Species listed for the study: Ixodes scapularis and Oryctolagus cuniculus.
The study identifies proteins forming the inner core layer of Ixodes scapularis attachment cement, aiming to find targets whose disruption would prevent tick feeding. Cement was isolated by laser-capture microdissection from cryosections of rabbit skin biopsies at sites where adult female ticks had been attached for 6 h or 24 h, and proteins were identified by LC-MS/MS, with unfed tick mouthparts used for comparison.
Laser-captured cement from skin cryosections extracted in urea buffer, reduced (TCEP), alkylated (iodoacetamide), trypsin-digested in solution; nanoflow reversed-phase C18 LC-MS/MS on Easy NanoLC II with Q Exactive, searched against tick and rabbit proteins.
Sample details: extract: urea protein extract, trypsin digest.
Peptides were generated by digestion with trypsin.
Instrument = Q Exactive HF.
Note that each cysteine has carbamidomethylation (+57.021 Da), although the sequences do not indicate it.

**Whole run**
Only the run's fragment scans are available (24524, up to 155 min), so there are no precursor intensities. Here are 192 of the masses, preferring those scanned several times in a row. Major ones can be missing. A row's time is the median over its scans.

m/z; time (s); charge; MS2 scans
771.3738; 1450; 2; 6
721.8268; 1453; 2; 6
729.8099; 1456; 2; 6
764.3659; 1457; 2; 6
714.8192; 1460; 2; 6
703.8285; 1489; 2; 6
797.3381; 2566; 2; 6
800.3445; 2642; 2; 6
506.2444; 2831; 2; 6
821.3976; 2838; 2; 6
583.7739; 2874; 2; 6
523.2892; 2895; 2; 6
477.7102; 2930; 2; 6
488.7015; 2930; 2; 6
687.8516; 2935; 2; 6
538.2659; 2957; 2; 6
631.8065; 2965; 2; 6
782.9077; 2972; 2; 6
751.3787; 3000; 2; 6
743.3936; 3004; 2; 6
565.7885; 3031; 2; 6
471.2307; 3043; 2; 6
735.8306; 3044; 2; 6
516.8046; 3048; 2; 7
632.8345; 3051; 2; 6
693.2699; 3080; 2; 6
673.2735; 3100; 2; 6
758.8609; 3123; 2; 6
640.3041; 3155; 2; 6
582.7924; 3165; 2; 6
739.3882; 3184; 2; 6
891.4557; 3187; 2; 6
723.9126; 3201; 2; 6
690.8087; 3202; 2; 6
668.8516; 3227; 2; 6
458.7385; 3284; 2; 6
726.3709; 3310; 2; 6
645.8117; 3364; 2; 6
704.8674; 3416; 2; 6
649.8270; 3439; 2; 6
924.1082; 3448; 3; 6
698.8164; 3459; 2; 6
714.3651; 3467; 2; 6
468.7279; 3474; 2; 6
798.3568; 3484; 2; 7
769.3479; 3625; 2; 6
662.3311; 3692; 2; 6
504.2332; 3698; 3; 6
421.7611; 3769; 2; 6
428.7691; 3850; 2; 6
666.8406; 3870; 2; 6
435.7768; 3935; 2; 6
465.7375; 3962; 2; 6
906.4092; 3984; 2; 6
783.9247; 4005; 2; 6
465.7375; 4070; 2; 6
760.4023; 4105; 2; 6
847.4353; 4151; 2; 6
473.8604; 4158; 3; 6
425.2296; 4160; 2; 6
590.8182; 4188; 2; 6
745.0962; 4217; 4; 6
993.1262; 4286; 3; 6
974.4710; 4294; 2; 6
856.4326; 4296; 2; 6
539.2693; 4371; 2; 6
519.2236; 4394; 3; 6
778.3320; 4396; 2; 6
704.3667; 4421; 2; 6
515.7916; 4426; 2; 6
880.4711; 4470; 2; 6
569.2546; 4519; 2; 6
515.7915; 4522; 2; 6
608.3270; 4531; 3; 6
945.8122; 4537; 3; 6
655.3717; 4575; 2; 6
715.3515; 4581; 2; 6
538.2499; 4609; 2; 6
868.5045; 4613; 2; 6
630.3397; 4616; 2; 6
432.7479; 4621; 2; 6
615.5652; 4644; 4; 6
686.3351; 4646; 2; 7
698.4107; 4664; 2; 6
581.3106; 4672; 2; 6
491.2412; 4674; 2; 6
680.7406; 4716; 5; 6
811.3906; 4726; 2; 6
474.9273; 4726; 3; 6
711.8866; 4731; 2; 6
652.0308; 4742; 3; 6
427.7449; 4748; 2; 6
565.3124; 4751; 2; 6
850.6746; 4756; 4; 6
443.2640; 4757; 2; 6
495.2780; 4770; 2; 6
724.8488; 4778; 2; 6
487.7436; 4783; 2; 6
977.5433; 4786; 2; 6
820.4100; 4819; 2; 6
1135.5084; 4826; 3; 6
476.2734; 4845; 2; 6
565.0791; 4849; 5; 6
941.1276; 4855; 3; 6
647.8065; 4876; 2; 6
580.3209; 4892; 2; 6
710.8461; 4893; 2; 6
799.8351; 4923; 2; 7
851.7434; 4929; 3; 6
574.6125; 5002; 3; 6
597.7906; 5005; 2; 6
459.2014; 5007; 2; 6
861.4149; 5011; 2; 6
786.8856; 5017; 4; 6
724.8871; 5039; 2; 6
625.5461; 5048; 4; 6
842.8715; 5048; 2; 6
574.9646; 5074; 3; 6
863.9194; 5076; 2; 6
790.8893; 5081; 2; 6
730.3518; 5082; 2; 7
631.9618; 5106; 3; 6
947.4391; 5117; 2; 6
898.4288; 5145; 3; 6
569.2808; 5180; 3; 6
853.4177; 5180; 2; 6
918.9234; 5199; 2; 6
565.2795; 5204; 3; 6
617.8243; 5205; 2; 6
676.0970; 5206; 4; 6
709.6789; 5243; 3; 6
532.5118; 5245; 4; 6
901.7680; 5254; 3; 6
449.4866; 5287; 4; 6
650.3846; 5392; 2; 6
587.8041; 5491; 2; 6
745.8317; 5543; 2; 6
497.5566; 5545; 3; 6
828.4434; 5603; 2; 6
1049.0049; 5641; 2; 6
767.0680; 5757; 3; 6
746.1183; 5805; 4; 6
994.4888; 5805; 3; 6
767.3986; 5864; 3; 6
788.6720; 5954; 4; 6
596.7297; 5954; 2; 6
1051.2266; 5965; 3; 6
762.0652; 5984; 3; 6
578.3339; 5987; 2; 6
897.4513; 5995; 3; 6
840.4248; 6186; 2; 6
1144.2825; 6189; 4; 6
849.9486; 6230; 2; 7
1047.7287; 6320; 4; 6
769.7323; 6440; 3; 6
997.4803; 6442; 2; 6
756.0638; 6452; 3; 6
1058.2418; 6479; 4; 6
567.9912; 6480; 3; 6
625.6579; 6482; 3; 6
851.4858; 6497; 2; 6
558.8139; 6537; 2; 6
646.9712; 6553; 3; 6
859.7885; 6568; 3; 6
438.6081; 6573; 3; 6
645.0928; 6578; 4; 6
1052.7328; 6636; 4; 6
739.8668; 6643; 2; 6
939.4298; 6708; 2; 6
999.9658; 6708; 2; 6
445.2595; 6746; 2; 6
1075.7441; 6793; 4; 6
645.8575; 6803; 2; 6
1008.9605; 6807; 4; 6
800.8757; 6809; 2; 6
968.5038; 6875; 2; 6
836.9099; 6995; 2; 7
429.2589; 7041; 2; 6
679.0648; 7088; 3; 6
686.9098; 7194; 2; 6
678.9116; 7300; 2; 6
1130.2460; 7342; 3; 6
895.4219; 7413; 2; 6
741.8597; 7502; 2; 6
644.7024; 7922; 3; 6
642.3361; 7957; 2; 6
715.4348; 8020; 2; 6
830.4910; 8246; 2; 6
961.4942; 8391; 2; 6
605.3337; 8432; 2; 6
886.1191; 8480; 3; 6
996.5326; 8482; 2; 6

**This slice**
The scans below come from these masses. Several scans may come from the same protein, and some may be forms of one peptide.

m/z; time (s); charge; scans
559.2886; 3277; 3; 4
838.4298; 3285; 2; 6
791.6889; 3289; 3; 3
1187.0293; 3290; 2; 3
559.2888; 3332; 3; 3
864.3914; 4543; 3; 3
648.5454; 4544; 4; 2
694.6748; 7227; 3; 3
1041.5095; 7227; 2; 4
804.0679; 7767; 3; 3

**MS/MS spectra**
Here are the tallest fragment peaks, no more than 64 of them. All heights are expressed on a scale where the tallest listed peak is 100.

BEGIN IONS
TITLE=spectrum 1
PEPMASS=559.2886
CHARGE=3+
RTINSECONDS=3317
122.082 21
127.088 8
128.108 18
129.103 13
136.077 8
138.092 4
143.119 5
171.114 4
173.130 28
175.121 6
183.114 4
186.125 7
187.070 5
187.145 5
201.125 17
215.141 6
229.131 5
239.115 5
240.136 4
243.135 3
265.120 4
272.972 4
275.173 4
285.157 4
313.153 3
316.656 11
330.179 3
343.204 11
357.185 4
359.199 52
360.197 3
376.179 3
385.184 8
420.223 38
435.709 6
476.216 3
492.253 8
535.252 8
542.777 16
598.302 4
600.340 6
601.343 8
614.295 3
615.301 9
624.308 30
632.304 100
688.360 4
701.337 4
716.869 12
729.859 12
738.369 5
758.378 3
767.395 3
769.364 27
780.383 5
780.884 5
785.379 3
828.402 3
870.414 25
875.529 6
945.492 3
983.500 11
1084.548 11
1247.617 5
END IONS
Fragment annotation: 632.304 is y6, 420.223 is y4, 624.308 is y11++, 173.130 is a2, 769.364 is y7, 870.414 is y8, 201.125 is b2, 542.777 is y10++, 729.859 is y13-NH3++, 316.656 is y6++, 1084.548 is y10, 983.500 is y9, 615.301 is y11-H2O++, 535.252 is y5, 136.077 is immonium Y, 385.184 is y7++, 492.253 is y9++, 215.141 is int. TL, 435.709 is y8++, 175.121 is y1, 229.131 is int. GK(carb), 780.884 is y14-NH3++ iso1, 1247.617 is y11, 780.383 is y14-NH3++, 239.115 is int. TH, 187.145 is int. TL-CO, 738.369 is y13++, 183.114 is b2-H2O, 240.136 is b3-H2O, 265.120 is int. YT, 330.179 is int. TGK(carb), 376.179 is y7-H2O++, 614.295 is y6-H2O
Match: VTGK(carb)YTLTHPDGTSR
Chance of being right: 0.80
Also possible: (carb)-VTGKYTLTHPDGTSR (prob. 0.05)
Source protein: Cuticular protein, putative (8026846, B7PA48)

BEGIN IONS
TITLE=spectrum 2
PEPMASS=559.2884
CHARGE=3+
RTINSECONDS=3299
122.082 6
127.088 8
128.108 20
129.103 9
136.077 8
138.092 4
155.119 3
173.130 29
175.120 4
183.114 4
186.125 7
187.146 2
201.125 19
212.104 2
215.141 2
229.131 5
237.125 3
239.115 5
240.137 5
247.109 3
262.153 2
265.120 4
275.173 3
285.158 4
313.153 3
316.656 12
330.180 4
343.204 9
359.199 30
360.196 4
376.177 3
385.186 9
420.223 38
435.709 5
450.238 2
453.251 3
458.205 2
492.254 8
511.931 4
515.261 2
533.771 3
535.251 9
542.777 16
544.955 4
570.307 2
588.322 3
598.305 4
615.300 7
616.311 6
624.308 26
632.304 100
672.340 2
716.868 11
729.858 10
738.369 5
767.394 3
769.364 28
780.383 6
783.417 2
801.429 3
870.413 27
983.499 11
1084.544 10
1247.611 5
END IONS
Fragment annotation: 632.304 is y6, 420.223 is y4, 173.130 is a2, 769.364 is y7, 870.413 is y8, 624.308 is y11++, 201.125 is b2, 542.777 is y10++, 316.656 is y6++, 983.499 is y9, 729.858 is y13-NH3++, 1084.544 is y10, 385.186 is y7++, 535.251 is y5, 492.254 is y9++, 136.077 is immonium Y, 615.300 is y11-H2O++, 780.383 is y14-NH3++, 738.369 is y13++, 435.709 is y8++, 229.131 is int. GK(carb), 240.137 is b3-H2O, 239.115 is int. TH, 1247.611 is y11, 175.120 is y1, 330.180 is int. TGK(carb), 265.120 is int. YT, 183.114 is b2-H2O, 376.177 is y7-H2O++, 247.109 is int. YT-H2O, 237.125 is int. YT-CO, 533.771 is y10-H2O++, 453.251 is int. TLTH, 215.141 is int. TL, 187.146 is int. TL-CO, 262.153 is y2
Match: VTGK(carb)YTLTHPDGTSR
Chance of being right: 0.90
Also possible: -
Source protein: Cuticular protein, putative (8026846, B7PA48)

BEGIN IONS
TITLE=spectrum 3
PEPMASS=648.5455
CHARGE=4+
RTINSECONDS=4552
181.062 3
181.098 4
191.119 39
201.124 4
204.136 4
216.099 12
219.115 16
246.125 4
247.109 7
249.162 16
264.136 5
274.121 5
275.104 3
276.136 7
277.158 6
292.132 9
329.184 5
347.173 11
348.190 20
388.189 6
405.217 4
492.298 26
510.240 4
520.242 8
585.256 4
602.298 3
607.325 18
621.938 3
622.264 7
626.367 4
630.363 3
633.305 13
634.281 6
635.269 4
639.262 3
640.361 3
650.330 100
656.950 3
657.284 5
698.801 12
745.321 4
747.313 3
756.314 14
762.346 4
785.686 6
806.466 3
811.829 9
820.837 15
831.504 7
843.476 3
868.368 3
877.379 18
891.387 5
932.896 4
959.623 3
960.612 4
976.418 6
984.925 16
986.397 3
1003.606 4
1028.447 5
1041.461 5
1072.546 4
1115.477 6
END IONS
Fragment annotation: 191.119 is a2, 348.190 is y4, 877.379 is y17++, 249.162 is int. YL-CO, 219.115 is b2, 984.925 is y19++, 820.837 is y16++, 756.314 is y15++, 216.099 is int. SQ, 698.801 is y14++, 347.173 is b3, 292.132 is int. QY, 811.829 is y16-H2O++, 520.242 is y6, 276.136 is int. FQ, 634.281 is y7, 277.158 is int. YL, 976.418 is y19-NH3++, 1115.477 is y11, 264.136 is int. QY-CO, 891.387 is y9, 657.284 is y19+++ iso1, 329.184 is int. LSQ, 1041.461 is y20++, 1028.447 is y10, 405.217 is int. QYL, 932.896 is y18-NH3++, 510.240 is b4, 204.136 is y2, 762.346 is y8, 745.321 is y8-NH3, 585.256 is y17+++, 201.124 is int. LS, 656.950 is y19+++, 868.368 is y17-H2O++, 747.313 is y15-H2O++
Match: AFQYLSQLEDGSHSHEQNGDGSGK
Chance of being right: 0.99
Also possible: -
Source protein: Cuticular protein, putative (8026846, B7PA48)

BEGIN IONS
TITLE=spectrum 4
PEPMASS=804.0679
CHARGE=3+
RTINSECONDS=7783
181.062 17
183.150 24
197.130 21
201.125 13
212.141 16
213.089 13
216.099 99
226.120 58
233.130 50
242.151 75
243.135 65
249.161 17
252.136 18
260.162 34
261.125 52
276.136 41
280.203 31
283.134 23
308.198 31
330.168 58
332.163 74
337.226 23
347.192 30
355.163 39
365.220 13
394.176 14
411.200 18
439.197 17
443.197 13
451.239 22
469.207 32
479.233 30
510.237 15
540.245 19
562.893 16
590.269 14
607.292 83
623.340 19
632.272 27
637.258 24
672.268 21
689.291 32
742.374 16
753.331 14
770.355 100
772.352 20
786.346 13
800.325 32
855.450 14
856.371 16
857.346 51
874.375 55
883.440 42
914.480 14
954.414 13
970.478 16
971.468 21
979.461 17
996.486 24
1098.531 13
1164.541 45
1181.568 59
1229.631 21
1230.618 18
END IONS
Fragment annotation: 770.355 is int. PYAFQY, 607.292 is int. PYAFQ, 242.151 is y2-H2O, 332.163 is int. PYA, 243.135 is y2-NH3, 1181.568 is b12, 226.120 is int. GAP, 330.168 is y3-NH3, 874.375 is b9, 857.346 is b9-NH3, 1164.541 is b12-NH3, 355.163 is int. PQE, 260.162 is y2, 469.207 is int. PQEN, 689.291 is int. PQENYG, 800.325 is b8-NH3, 308.198 is int. PPI, 347.192 is y3, 479.233 is int. PYAF, 632.272 is int. PQENY, 637.258 is b7-NH3, 1229.631 is y10, 623.340 is y5, 540.245 is b6, 252.136 is int. GPP, 411.200 is b5, 439.197 is int. FQY, 742.374 is y19+++, 856.371 is b9-H2O, 510.237 is int. YAFQ, 394.176 is b5-NH3, 365.220 is int. GPPI, 954.414 is b10-NH3
Match: GGAPQENYGPPIPYAFQYLSQL
Chance of being right: 0.90
Also possible: -
Source protein: Cuticular protein, putative (8026846, B7PA48)

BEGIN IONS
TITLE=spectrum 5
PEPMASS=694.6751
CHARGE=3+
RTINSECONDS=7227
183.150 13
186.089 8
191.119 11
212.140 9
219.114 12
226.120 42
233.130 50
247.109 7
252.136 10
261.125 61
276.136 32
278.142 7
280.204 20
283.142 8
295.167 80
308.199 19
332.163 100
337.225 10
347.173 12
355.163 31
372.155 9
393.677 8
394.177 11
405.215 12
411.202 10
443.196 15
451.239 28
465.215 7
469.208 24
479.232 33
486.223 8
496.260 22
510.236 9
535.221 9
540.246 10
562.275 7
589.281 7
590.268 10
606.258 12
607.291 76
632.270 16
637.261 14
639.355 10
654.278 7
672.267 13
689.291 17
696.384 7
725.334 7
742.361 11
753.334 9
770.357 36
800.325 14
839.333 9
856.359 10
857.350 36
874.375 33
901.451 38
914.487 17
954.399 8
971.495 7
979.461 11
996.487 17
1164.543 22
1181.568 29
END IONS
Compared with scan 4, this peptide measures about 328.18 Da lighter. The peaks in common include scan 4's b5, b6, b9 and b12. Shifted by that mass: scan 4's y5 to 295.167 (y2 here), y10 to 901.451 (y7 here).
Fragment annotation: 332.163 is int. PYA, 295.167 is y2, 607.291 is int. PYAFQ, 226.120 is int. GAP, 901.451 is y7, 770.357 is int. PYAFQY, 857.350 is b9-NH3, 479.232 is int. PYAF, 874.375 is b9, 355.163 is int. PQE, 1181.568 is b12, 469.208 is int. PQEN, 1164.543 is b12-NH3, 308.199 is int. PPI, 689.291 is int. PQENYG, 632.270 is int. PQENY, 800.325 is b8-NH3, 637.261 is b7-NH3, 347.173 is int. AFQ, 405.215 is y3-H2O, 394.177 is b5-NH3, 252.136 is int. GPP, 411.202 is b5, 540.246 is b6, 856.359 is b9-H2O, 639.355 is int. PPIPYA, 372.155 is int. QEN, 510.236 is int. YAFQ, 535.221 is int. QENY, 283.142 is b4, 954.399 is b10-NH3, 186.089 is b3
Match: GGAPQENYGPPIPYAFQYL
Chance of being right: 0.90
Also possible: -
Source protein: Cuticular protein, putative (8026846, B7PA48)

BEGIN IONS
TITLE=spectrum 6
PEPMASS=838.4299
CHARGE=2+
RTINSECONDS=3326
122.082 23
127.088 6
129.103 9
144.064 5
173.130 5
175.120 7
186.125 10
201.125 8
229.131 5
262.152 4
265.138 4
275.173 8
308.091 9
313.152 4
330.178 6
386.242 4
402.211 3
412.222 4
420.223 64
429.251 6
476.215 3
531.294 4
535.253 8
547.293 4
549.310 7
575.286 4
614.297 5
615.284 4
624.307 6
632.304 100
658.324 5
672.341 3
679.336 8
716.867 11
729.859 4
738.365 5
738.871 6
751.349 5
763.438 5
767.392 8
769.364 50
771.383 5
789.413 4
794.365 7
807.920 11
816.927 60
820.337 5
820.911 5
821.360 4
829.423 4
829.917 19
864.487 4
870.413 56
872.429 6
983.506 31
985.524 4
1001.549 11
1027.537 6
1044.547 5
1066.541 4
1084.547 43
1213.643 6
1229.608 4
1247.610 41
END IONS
Fragment annotation: 632.304 is y6, 420.223 is y4, 870.413 is y8, 769.364 is y7, 1084.547 is y10, 1247.610 is y11, 983.506 is y9, 829.917 is precursor-NH3++, 716.867 is y13++, 186.125 is int. GK, 535.253 is y5, 767.392 is y14++, 175.120 is y1, 624.307 is y11++, 429.251 is b4, 1027.537 is b9-NH3, 1044.547 is b9, 614.297 is y6-H2O, 751.349 is y7-H2O, 829.423 is precursor-H2O++, 412.222 is b4-NH3, 262.152 is y2, 575.286 is b5-NH3, 789.413 is b7-NH3, 1066.541 is y10-H2O, 1229.608 is y11-H2O, 615.284 is y6-NH3, 402.211 is y4-H2O
Match: (carb)-VTGKYTLTHPDGTSR
Chance of being right: 0.50
Also possible: VTGK(carb)YTLTHPDGTSR (prob. 0.40)
Source protein: Cuticular protein, putative (8026846, B7PA48)

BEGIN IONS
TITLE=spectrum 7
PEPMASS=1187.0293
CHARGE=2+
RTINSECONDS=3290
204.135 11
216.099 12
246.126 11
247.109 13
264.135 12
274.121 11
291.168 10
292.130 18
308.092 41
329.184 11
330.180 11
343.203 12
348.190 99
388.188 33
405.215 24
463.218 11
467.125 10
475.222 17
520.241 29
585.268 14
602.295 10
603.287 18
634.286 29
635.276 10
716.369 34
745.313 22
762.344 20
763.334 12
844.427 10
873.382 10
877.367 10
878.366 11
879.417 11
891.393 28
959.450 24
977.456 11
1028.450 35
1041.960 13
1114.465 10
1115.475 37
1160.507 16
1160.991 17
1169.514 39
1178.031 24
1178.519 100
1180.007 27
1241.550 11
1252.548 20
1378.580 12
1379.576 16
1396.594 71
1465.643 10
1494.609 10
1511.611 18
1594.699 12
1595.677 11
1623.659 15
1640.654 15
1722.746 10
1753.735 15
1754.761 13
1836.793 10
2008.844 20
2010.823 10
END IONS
Compared with scan 3, the neutral mass is about 218.11 Da lighter. Shared peaks include that scan's y4, y6, y7, y8, y9, y10, y11 and y17++. Moved by the same mass: that scan's b4 to 292.130 (b2 here).
Fragment annotation: 1178.519 is precursor-NH3++, 348.190 is y4, 1396.594 is y14, 1115.475 is y11, 1028.450 is y10, 716.369 is b6-NH3, 388.188 is b3-NH3, 520.241 is y6, 634.286 is y7, 891.393 is y9, 405.215 is b3, 1178.031 is precursor-H2O++, 959.450 is b8-H2O, 745.313 is y8-NH3, 1252.548 is y12, 2008.844 is b18-NH3, 762.344 is y8, 292.130 is b2, 603.287 is b5-NH3, 1511.611 is y15, 475.222 is b4-NH3, 1379.576 is y14-NH3, 1640.654 is y16, 1753.735 is y17, 1623.659 is y16-NH3, 1041.960 is b19++, 216.099 is int. SQ, 1594.699 is b14-NH3, 1378.580 is y14-H2O, 264.135 is a2, 1241.550 is b11-NH3, 329.184 is int. LSQ, 204.135 is y2, 330.180 is y4-H2O, 463.218 is y5, 274.121 is b2-H2O, 977.456 is b8, 877.367 is y17++, 602.295 is b5-H2O, 1465.643 is b13-NH3, 291.168 is y3, 1494.609 is y15-NH3, 844.427 is b7-H2O, 1114.465 is y21-NH3++, 873.382 is y9-H2O, 1722.746 is b15-NH3, 1836.793 is b16-NH3
Match: QYLSQLEDGSHSHEQNGDGSGK
Chance of being right: 0.99
Also possible: -
Source protein: Cuticular protein, putative (8026846, B7PA48)

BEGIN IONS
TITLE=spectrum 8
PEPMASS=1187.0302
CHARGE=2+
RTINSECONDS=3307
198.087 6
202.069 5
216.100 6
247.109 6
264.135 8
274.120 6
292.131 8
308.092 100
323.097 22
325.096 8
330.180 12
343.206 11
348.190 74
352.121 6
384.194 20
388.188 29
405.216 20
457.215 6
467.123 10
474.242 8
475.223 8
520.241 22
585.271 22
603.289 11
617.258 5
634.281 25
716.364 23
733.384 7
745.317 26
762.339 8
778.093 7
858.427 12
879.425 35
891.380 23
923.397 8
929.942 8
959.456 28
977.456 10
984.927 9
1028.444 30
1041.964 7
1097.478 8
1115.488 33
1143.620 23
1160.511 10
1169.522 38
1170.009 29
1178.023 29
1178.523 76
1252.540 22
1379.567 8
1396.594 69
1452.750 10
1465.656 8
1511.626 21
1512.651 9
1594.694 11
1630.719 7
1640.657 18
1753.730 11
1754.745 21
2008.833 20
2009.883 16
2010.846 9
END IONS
Same precursor as scan 7 and at about the same time. The peaks in common include scan 7's y9, y10, y11, y12, y14, y15, y16 and y17.
Fragment annotation: 1178.523 is precursor-NH3++, 348.190 is y4, 1396.594 is y14, 1115.488 is y11, 1028.444 is y10, 388.188 is b3-NH3, 1178.023 is precursor-H2O++, 959.456 is b8-H2O, 745.317 is y8-NH3, 634.281 is y7, 891.380 is y9, 716.364 is b6-NH3, 1252.540 is y12, 520.241 is y6, 1754.745 is y17 iso1, 1511.626 is y15, 405.216 is b3, 2008.833 is b18-NH3, 1640.657 is y16, 330.180 is y4-H2O, 1753.730 is y17, 603.289 is b5-NH3, 1594.694 is b14-NH3, 977.456 is b8, 984.927 is y19++, 264.135 is a2, 1379.567 is y14-NH3, 475.223 is b4-NH3, 292.131 is b2, 1097.478 is y11-H2O, 1465.656 is b13-NH3, 762.339 is y8, 474.242 is b4-H2O, 1041.964 is b19++, 733.384 is b6, 216.100 is int. SQ, 198.087 is int. SQ-H2O, 274.120 is b2-H2O, 617.258 is y7-NH3
Match: QYLSQLEDGSHSHEQNGDGSGK
Chance of being right: 0.99
Also possible: -
Source protein: Cuticular protein, putative (8026846, B7PA48)

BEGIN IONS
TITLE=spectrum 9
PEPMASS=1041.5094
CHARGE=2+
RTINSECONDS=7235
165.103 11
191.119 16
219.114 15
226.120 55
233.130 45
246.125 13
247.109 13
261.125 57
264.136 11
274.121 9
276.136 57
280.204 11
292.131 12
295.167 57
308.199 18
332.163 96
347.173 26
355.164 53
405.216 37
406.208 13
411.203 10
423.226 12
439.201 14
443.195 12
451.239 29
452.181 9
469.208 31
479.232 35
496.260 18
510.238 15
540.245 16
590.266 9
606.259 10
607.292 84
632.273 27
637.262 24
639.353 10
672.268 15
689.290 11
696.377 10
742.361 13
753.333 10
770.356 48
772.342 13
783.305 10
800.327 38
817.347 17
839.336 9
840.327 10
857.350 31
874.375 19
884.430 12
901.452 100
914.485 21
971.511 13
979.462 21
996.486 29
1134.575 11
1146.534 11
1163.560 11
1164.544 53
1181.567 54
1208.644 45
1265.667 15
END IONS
Same neutral mass as scan 5, at another charge and at about the same time. Shared peaks include that scan's b5, b6, b9, b12, y2 and y7.
Fragment annotation: 901.452 is y7, 332.163 is int. PYA, 607.292 is int. PYAFQ, 295.167 is y2, 226.120 is int. GAP, 1181.567 is b12, 1164.544 is b12-NH3, 355.164 is int. PQE, 770.356 is int. PYAFQY, 1208.644 is y10, 800.327 is b8-NH3, 405.216 is y3-H2O, 479.232 is int. PYAF, 469.208 is int. PQEN, 857.350 is b9-NH3, 632.273 is int. PQENY, 347.173 is int. AFQ, 637.262 is b7-NH3, 874.375 is b9, 308.199 is int. PPI, 817.347 is b8, 540.245 is b6, 1265.667 is y11, 510.238 is int. YAFQ, 439.201 is int. FQY, 884.430 is y7-NH3, 423.226 is y3, 1163.560 is b12-H2O, 689.290 is int. PQENYG, 411.203 is b5, 639.353 is int. PPIPYA
Match: GGAPQENYGPPIPYAFQYL
Chance of being right: 0.90
Also possible: -
Source protein: Cuticular protein, putative (8026846, B7PA48)

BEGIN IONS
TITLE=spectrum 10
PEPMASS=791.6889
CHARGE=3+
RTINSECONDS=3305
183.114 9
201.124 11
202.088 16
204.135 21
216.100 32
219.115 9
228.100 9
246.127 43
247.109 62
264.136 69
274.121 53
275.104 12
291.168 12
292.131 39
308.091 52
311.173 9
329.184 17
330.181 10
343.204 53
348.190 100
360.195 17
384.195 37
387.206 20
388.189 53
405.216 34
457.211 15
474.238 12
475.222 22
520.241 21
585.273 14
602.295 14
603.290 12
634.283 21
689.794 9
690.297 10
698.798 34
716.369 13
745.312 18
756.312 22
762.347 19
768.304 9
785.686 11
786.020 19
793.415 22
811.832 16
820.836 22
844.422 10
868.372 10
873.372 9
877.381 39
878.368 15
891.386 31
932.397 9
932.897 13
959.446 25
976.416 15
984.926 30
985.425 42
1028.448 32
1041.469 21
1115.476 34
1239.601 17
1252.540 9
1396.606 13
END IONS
Same neutral mass as scan 7, in a different charge state and at about the same time. Shared peaks include that scan's y7, y8, y9, y10, y11, y12, y14 and y17++.
Fragment annotation: 348.190 is y4, 264.136 is a2, 274.121 is b2-H2O, 388.189 is b3-NH3, 985.425 is y19++ iso1, 292.131 is b2, 877.381 is y17++, 405.216 is b3, 1115.476 is y11, 698.798 is y14++, 216.100 is int. SQ, 1028.448 is y10, 891.386 is y9, 984.926 is y19++, 959.446 is b8-H2O, 820.836 is y16++, 756.312 is y15++, 475.222 is b4-NH3, 204.135 is y2, 520.241 is y6, 634.283 is y7, 1041.469 is y20++, 387.206 is b3-H2O, 762.347 is y8, 786.020 is precursor-NH3+++, 745.312 is y8-NH3, 329.184 is int. LSQ, 811.832 is y16-H2O++, 976.416 is y19-NH3++, 602.295 is b5-H2O, 1396.606 is y14, 716.369 is b6-NH3, 932.897 is y18-NH3++, 474.238 is b4-H2O, 275.104 is b2-NH3, 291.168 is y3, 785.686 is precursor-H2O+++, 201.124 is int. LS, 844.422 is b7-H2O, 330.181 is y4-H2O, 690.297 is y14-H2O++ iso1, 868.372 is y17-H2O++, 311.173 is int. LSQ-H2O, 689.794 is y14-H2O++, 873.372 is y9-H2O, 1252.540 is y12, 183.114 is int. LS-H2O, 932.397 is y18-H2O++
Match: QYLSQLEDGSHSHEQNGDGSGK
Chance of being right: 0.99
Also possible: -
Source protein: Cuticular protein, putative (8026846, B7PA48)

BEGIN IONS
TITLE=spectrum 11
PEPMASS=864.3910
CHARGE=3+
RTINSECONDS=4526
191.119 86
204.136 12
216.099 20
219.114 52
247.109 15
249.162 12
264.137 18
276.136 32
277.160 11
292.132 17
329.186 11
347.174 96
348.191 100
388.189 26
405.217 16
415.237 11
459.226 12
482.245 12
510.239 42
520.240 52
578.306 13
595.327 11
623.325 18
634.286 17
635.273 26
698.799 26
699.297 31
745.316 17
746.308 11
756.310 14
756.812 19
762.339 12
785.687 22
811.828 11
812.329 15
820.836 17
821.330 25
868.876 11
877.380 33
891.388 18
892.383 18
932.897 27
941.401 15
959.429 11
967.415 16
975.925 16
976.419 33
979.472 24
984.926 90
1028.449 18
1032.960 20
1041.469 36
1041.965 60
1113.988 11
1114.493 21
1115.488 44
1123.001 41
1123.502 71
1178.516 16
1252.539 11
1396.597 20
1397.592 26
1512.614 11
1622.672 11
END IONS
The same neutral mass as scan 3, at another charge and at about the same time. Shared peaks include that scan's y10, y11, y14++, y15++, y16++, y17++, y19++ and y20++.
Fragment annotation: 348.191 is y4, 347.174 is b3, 984.926 is y19++, 191.119 is a2, 1123.502 is y21++ iso1, 1041.965 is y20++ iso1, 219.114 is b2, 520.240 is y6, 1115.488 is y11, 510.239 is b4, 1123.001 is y21++, 1041.469 is y20++, 976.419 is y19-NH3++, 877.380 is y17++, 276.136 is int. FQ, 699.297 is y14++ iso1, 932.897 is y18-NH3++, 698.799 is y14++, 1397.592 is y14 iso1, 1114.493 is y21-NH3++, 1032.960 is y20-NH3++, 1396.597 is y14, 216.099 is int. SQ, 756.812 is y15++ iso1, 1028.449 is y10, 623.325 is b5, 264.137 is int. QY-CO, 891.388 is y9, 820.836 is y16++, 634.286 is y7, 292.132 is int. QY, 745.316 is y8-NH3, 1178.516 is y22-NH3++, 975.925 is y19-H2O++, 405.217 is int. QYL, 812.329 is y16-NH3++, 941.401 is y18++, 756.310 is y15++, 762.339 is y8, 482.245 is a4, 204.136 is y2, 1252.539 is y12, 1113.988 is b20-NH3++, 811.828 is y16-H2O++, 329.186 is int. LSQ, 595.327 is a5
Match: AFQYLSQLEDGSHSHEQNGDGSGK
Chance of being right: 0.99
Also possible: -
Source protein: Cuticular protein, putative (8026846, B7PA48)

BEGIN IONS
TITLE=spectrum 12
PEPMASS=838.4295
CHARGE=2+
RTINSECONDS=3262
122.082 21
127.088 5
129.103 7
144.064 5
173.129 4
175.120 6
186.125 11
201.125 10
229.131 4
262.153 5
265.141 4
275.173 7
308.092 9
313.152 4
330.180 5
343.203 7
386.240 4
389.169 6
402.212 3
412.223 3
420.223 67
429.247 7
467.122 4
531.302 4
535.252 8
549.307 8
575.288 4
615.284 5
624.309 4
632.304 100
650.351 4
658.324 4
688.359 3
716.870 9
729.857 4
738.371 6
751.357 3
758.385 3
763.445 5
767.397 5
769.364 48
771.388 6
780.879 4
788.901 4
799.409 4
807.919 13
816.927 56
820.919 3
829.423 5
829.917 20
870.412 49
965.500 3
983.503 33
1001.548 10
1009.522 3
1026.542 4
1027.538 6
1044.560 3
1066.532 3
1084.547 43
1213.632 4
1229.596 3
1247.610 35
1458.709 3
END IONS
Same neutral mass as scan 2, in a different charge state. The peaks in common include scan 2's y6, y7, y8, y9, y10, y11, y11++ and y13++.
Fragment annotation: 632.304 is y6, 420.223 is y4, 870.412 is y8, 769.364 is y7, 1084.547 is y10, 1247.610 is y11, 983.503 is y9, 829.917 is precursor-NH3++, 201.125 is b2, 535.252 is y5, 549.307 is int. K(carb)YTL, 429.247 is b4, 175.120 is y1, 1027.538 is b9-NH3, 738.371 is y13++, 330.180 is int. TGK(carb), 829.423 is precursor-H2O++, 615.284 is y6-NH3, 262.153 is y2, 1026.542 is b9-H2O, 173.129 is a2, 729.857 is y13-NH3++, 229.131 is int. GK(carb), 624.309 is y11++, 788.901 is y14++, 575.288 is b5-NH3, 1044.560 is b9, 402.212 is y4-H2O, 1229.596 is y11-H2O, 412.223 is b4-NH3, 1458.709 is y13-NH3, 1066.532 is y10-H2O, 751.357 is y7-H2O
Match: VTGK(carb)YTLTHPDGTSR
Chance of being right: 0.75
Also possible: (carb)-VTGKYTLTHPDGTSR (prob. 0.10); something unlisted (prob. 0.15)
Source protein: Cuticular protein, putative (8026846, B7PA48)

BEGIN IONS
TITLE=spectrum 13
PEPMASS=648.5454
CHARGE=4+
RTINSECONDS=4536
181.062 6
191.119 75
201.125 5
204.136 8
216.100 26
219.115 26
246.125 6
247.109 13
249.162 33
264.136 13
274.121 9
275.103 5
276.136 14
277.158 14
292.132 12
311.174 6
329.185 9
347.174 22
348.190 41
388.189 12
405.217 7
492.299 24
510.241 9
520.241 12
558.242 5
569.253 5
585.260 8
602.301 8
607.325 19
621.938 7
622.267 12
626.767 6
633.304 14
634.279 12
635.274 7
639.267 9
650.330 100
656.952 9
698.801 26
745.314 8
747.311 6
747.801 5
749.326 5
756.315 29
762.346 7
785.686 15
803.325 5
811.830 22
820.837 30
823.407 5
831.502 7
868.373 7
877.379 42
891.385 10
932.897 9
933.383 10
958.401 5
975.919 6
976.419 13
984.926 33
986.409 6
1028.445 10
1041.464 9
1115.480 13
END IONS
The same precursor as scan 3 and at about the same time. Recurring here: scan 3's y14++, y15++, y16++, y17++, y17+++, y19++, y19+++ and y20++.
Fragment annotation: 191.119 is a2, 877.379 is y17++, 348.190 is y4, 249.162 is int. YL-CO, 984.926 is y19++, 820.837 is y16++, 756.315 is y15++, 698.801 is y14++, 216.100 is int. SQ, 219.115 is b2, 347.174 is b3, 811.830 is y16-H2O++, 276.136 is int. FQ, 277.158 is int. YL, 1115.480 is y11, 264.136 is int. QY-CO, 976.419 is y19-NH3++, 292.132 is int. QY, 520.241 is y6, 634.279 is y7, 1028.445 is y10, 891.385 is y9, 329.185 is int. LSQ, 656.952 is y19+++, 932.897 is y18-NH3++, 1041.464 is y20++, 510.241 is b4, 204.136 is y2, 745.314 is y8-NH3, 585.260 is y17+++, 762.346 is y8, 405.217 is int. QYL, 868.373 is y17-H2O++, 975.919 is y19-H2O++, 747.311 is y15-H2O++, 311.174 is int. LSQ-H2O, 201.125 is int. LS, 558.242 is y11++, 747.801 is y15-NH3++
Match: AFQYLSQLEDGSHSHEQNGDGSGK
Chance of being right: 0.99
Also possible: -
Source protein: Cuticular protein, putative (8026846, B7PA48)

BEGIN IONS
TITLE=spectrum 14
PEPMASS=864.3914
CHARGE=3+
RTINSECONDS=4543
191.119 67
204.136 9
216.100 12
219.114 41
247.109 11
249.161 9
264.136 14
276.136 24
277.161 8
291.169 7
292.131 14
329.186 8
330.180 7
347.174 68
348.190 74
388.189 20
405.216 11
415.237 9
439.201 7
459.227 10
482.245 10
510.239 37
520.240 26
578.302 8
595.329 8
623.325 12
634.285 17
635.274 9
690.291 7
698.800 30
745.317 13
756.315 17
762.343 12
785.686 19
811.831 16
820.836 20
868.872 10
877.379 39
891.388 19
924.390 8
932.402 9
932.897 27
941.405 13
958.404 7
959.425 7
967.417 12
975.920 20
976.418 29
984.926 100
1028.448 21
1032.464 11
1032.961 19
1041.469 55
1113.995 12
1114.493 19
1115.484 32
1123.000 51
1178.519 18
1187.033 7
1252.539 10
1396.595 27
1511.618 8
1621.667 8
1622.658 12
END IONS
Same neutral mass as scan 13, at another charge and at about the same time. Recurring here: that scan's y10, y11, y14++, y15++, y16++, y17++, y19++ and y20++.
Fragment annotation: 984.926 is y19++, 348.190 is y4, 347.174 is b3, 191.119 is a2, 1041.469 is y20++, 1123.000 is y21++, 219.114 is b2, 877.379 is y17++, 510.239 is b4, 1115.484 is y11, 698.800 is y14++, 976.418 is y19-NH3++, 1396.595 is y14, 932.897 is y18-NH3++, 520.240 is y6, 276.136 is int. FQ, 1028.448 is y10, 820.836 is y16++, 975.920 is y19-H2O++, 891.388 is y9, 1032.961 is y20-NH3++, 1114.493 is y21-NH3++, 1178.519 is y22-NH3++, 634.285 is y7, 756.315 is y15++, 811.831 is y16-H2O++, 264.136 is int. QY-CO, 292.131 is int. QY, 745.317 is y8-NH3, 941.405 is y18++, 762.343 is y8, 1113.995 is y21-H2O++, 623.325 is b5, 216.100 is int. SQ, 1622.658 is y16-H2O, 1032.464 is y20-H2O++, 405.216 is int. QYL, 1252.539 is y12, 482.245 is a4, 868.872 is y17-NH3++, 932.402 is y18-H2O++, 204.136 is y2, 329.186 is int. LSQ, 1511.618 is y15, 595.329 is a5, 330.180 is y4-H2O, 690.291 is y14-NH3++, 291.169 is y3, 1187.033 is y22++, 439.201 is int. FQY
Match: AFQYLSQLEDGSHSHEQNGDGSGK
Chance of being right: 0.99
Also possible: -
Source protein: Cuticular protein, putative (8026846, B7PA48)

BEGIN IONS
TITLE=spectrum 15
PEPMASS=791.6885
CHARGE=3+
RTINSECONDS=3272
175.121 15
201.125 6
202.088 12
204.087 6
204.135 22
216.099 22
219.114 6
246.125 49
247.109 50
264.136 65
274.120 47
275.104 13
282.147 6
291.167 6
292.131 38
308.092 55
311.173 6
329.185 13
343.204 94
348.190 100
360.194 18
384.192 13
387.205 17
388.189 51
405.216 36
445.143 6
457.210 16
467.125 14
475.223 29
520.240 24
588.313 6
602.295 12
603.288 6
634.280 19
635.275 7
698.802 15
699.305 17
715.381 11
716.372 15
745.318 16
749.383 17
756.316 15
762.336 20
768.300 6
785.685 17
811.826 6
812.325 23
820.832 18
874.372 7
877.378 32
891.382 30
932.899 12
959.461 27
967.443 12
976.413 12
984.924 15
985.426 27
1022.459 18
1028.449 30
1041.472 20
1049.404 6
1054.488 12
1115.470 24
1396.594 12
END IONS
The same neutral mass as scan 7, at another charge and at about the same time. The peaks in common include that scan's y6, y7, y8, y9, y10, y11, y14 and y17++.
Fragment annotation: 348.190 is y4, 264.136 is a2, 388.189 is b3-NH3, 274.120 is b2-H2O, 292.131 is b2, 405.216 is b3, 877.378 is y17++, 891.382 is y9, 1028.449 is y10, 475.223 is b4-NH3, 959.461 is b8-H2O, 985.426 is y19++ iso1, 520.240 is y6, 1115.470 is y11, 812.325 is y16-NH3++, 216.099 is int. SQ, 204.135 is y2, 762.336 is y8, 1041.472 is y20++, 634.280 is y7, 820.832 is y16++, 387.205 is b3-H2O, 699.305 is y14++ iso1, 785.685 is precursor-H2O+++, 745.318 is y8-NH3, 756.316 is y15++, 698.802 is y14++, 984.924 is y19++, 716.372 is b6-NH3, 275.104 is b2-NH3, 329.185 is int. LSQ, 1396.594 is y14, 602.295 is b5-H2O, 932.899 is y18-NH3++, 976.413 is y19-NH3++, 715.381 is b6-H2O, 874.372 is y9-NH3, 201.125 is int. LS, 603.288 is b5-NH3, 291.167 is y3, 811.826 is y16-H2O++, 311.173 is int. LSQ-H2O
Match: QYLSQLEDGSHSHEQNGDGSGK
Chance of being right: 0.99
Also possible: -
Source protein: Cuticular protein, putative (8026846, B7PA48)

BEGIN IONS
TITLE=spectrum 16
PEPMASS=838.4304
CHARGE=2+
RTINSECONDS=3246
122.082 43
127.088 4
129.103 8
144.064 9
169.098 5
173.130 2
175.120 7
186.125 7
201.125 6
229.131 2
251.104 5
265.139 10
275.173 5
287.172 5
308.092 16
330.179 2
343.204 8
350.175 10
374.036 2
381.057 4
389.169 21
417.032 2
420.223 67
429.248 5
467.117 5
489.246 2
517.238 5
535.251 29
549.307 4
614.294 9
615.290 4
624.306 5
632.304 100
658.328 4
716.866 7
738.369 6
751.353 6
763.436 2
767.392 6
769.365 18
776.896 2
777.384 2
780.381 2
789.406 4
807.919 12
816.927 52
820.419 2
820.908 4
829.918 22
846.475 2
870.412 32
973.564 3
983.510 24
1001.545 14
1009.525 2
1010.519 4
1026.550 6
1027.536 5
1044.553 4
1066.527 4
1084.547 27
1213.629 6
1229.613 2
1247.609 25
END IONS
Same neutral mass as scan 2, at another charge. A modification may sit on another residue here, which would move the fragments between the two sites. Shared peaks include that scan's y4, y5, y6, y7, y8, y10, y11 and y11++.
Fragment annotation: 632.304 is y6, 420.223 is y4, 870.412 is y8, 535.251 is y5, 1084.547 is y10, 1247.609 is y11, 829.918 is precursor-NH3++, 769.365 is y7, 614.294 is y6-H2O, 186.125 is int. GK, 716.866 is y13++, 175.120 is y1, 751.353 is y7-H2O, 1026.550 is b9-H2O, 767.392 is y14++, 517.238 is y5-H2O, 429.248 is b4, 1027.536 is b9-NH3, 287.172 is int. TGK, 624.306 is y11++, 1044.553 is b9, 1066.527 is y10-H2O
Match: (carb)-VTGKYTLTHPDGTSR
Chance of being right: 0.55
Also possible: VTGK(carb)YTLTHPDGTSR (prob. 0.30)
Source protein: Cuticular protein, putative (8026846, B7PA48)

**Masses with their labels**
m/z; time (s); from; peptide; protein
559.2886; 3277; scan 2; VTGK(carb)YTLTHPDGTSR; Cuticular protein, putative (B7PA48)
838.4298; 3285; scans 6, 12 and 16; VTGK(carb)YTLTHPDGTSR (site uncertain); Cuticular protein, putative (B7PA48)
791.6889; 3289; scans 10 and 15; QYLSQLEDGSHSHEQNGDGSGK; Cuticular protein, putative (B7PA48)
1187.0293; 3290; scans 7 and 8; QYLSQLEDGSHSHEQNGDGSGK; Cuticular protein, putative (B7PA48)
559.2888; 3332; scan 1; VTGK(carb)YTLTHPDGTSR (site uncertain); Cuticular protein, putative (B7PA48)
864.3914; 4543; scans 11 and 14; AFQYLSQLEDGSHSHEQNGDGSGK; Cuticular protein, putative (B7PA48)
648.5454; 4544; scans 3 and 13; AFQYLSQLEDGSHSHEQNGDGSGK; Cuticular protein, putative (B7PA48)
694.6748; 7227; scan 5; GGAPQENYGPPIPYAFQYL; Cuticular protein, putative (B7PA48)
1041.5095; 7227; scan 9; GGAPQENYGPPIPYAFQYL; Cuticular protein, putative (B7PA48)
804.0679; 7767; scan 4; GGAPQENYGPPIPYAFQYLSQL; Cuticular protein, putative (B7PA48)

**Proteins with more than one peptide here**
- Scans 1, 2, 3, 4, 5, 6, 7, 8, 9, 10, 11, 12, 13, 14, 15 and 16: 5 peptides of Cuticular protein, putative (8026846, B7PA48). These scans cover residues 19-71 of its 123 residues.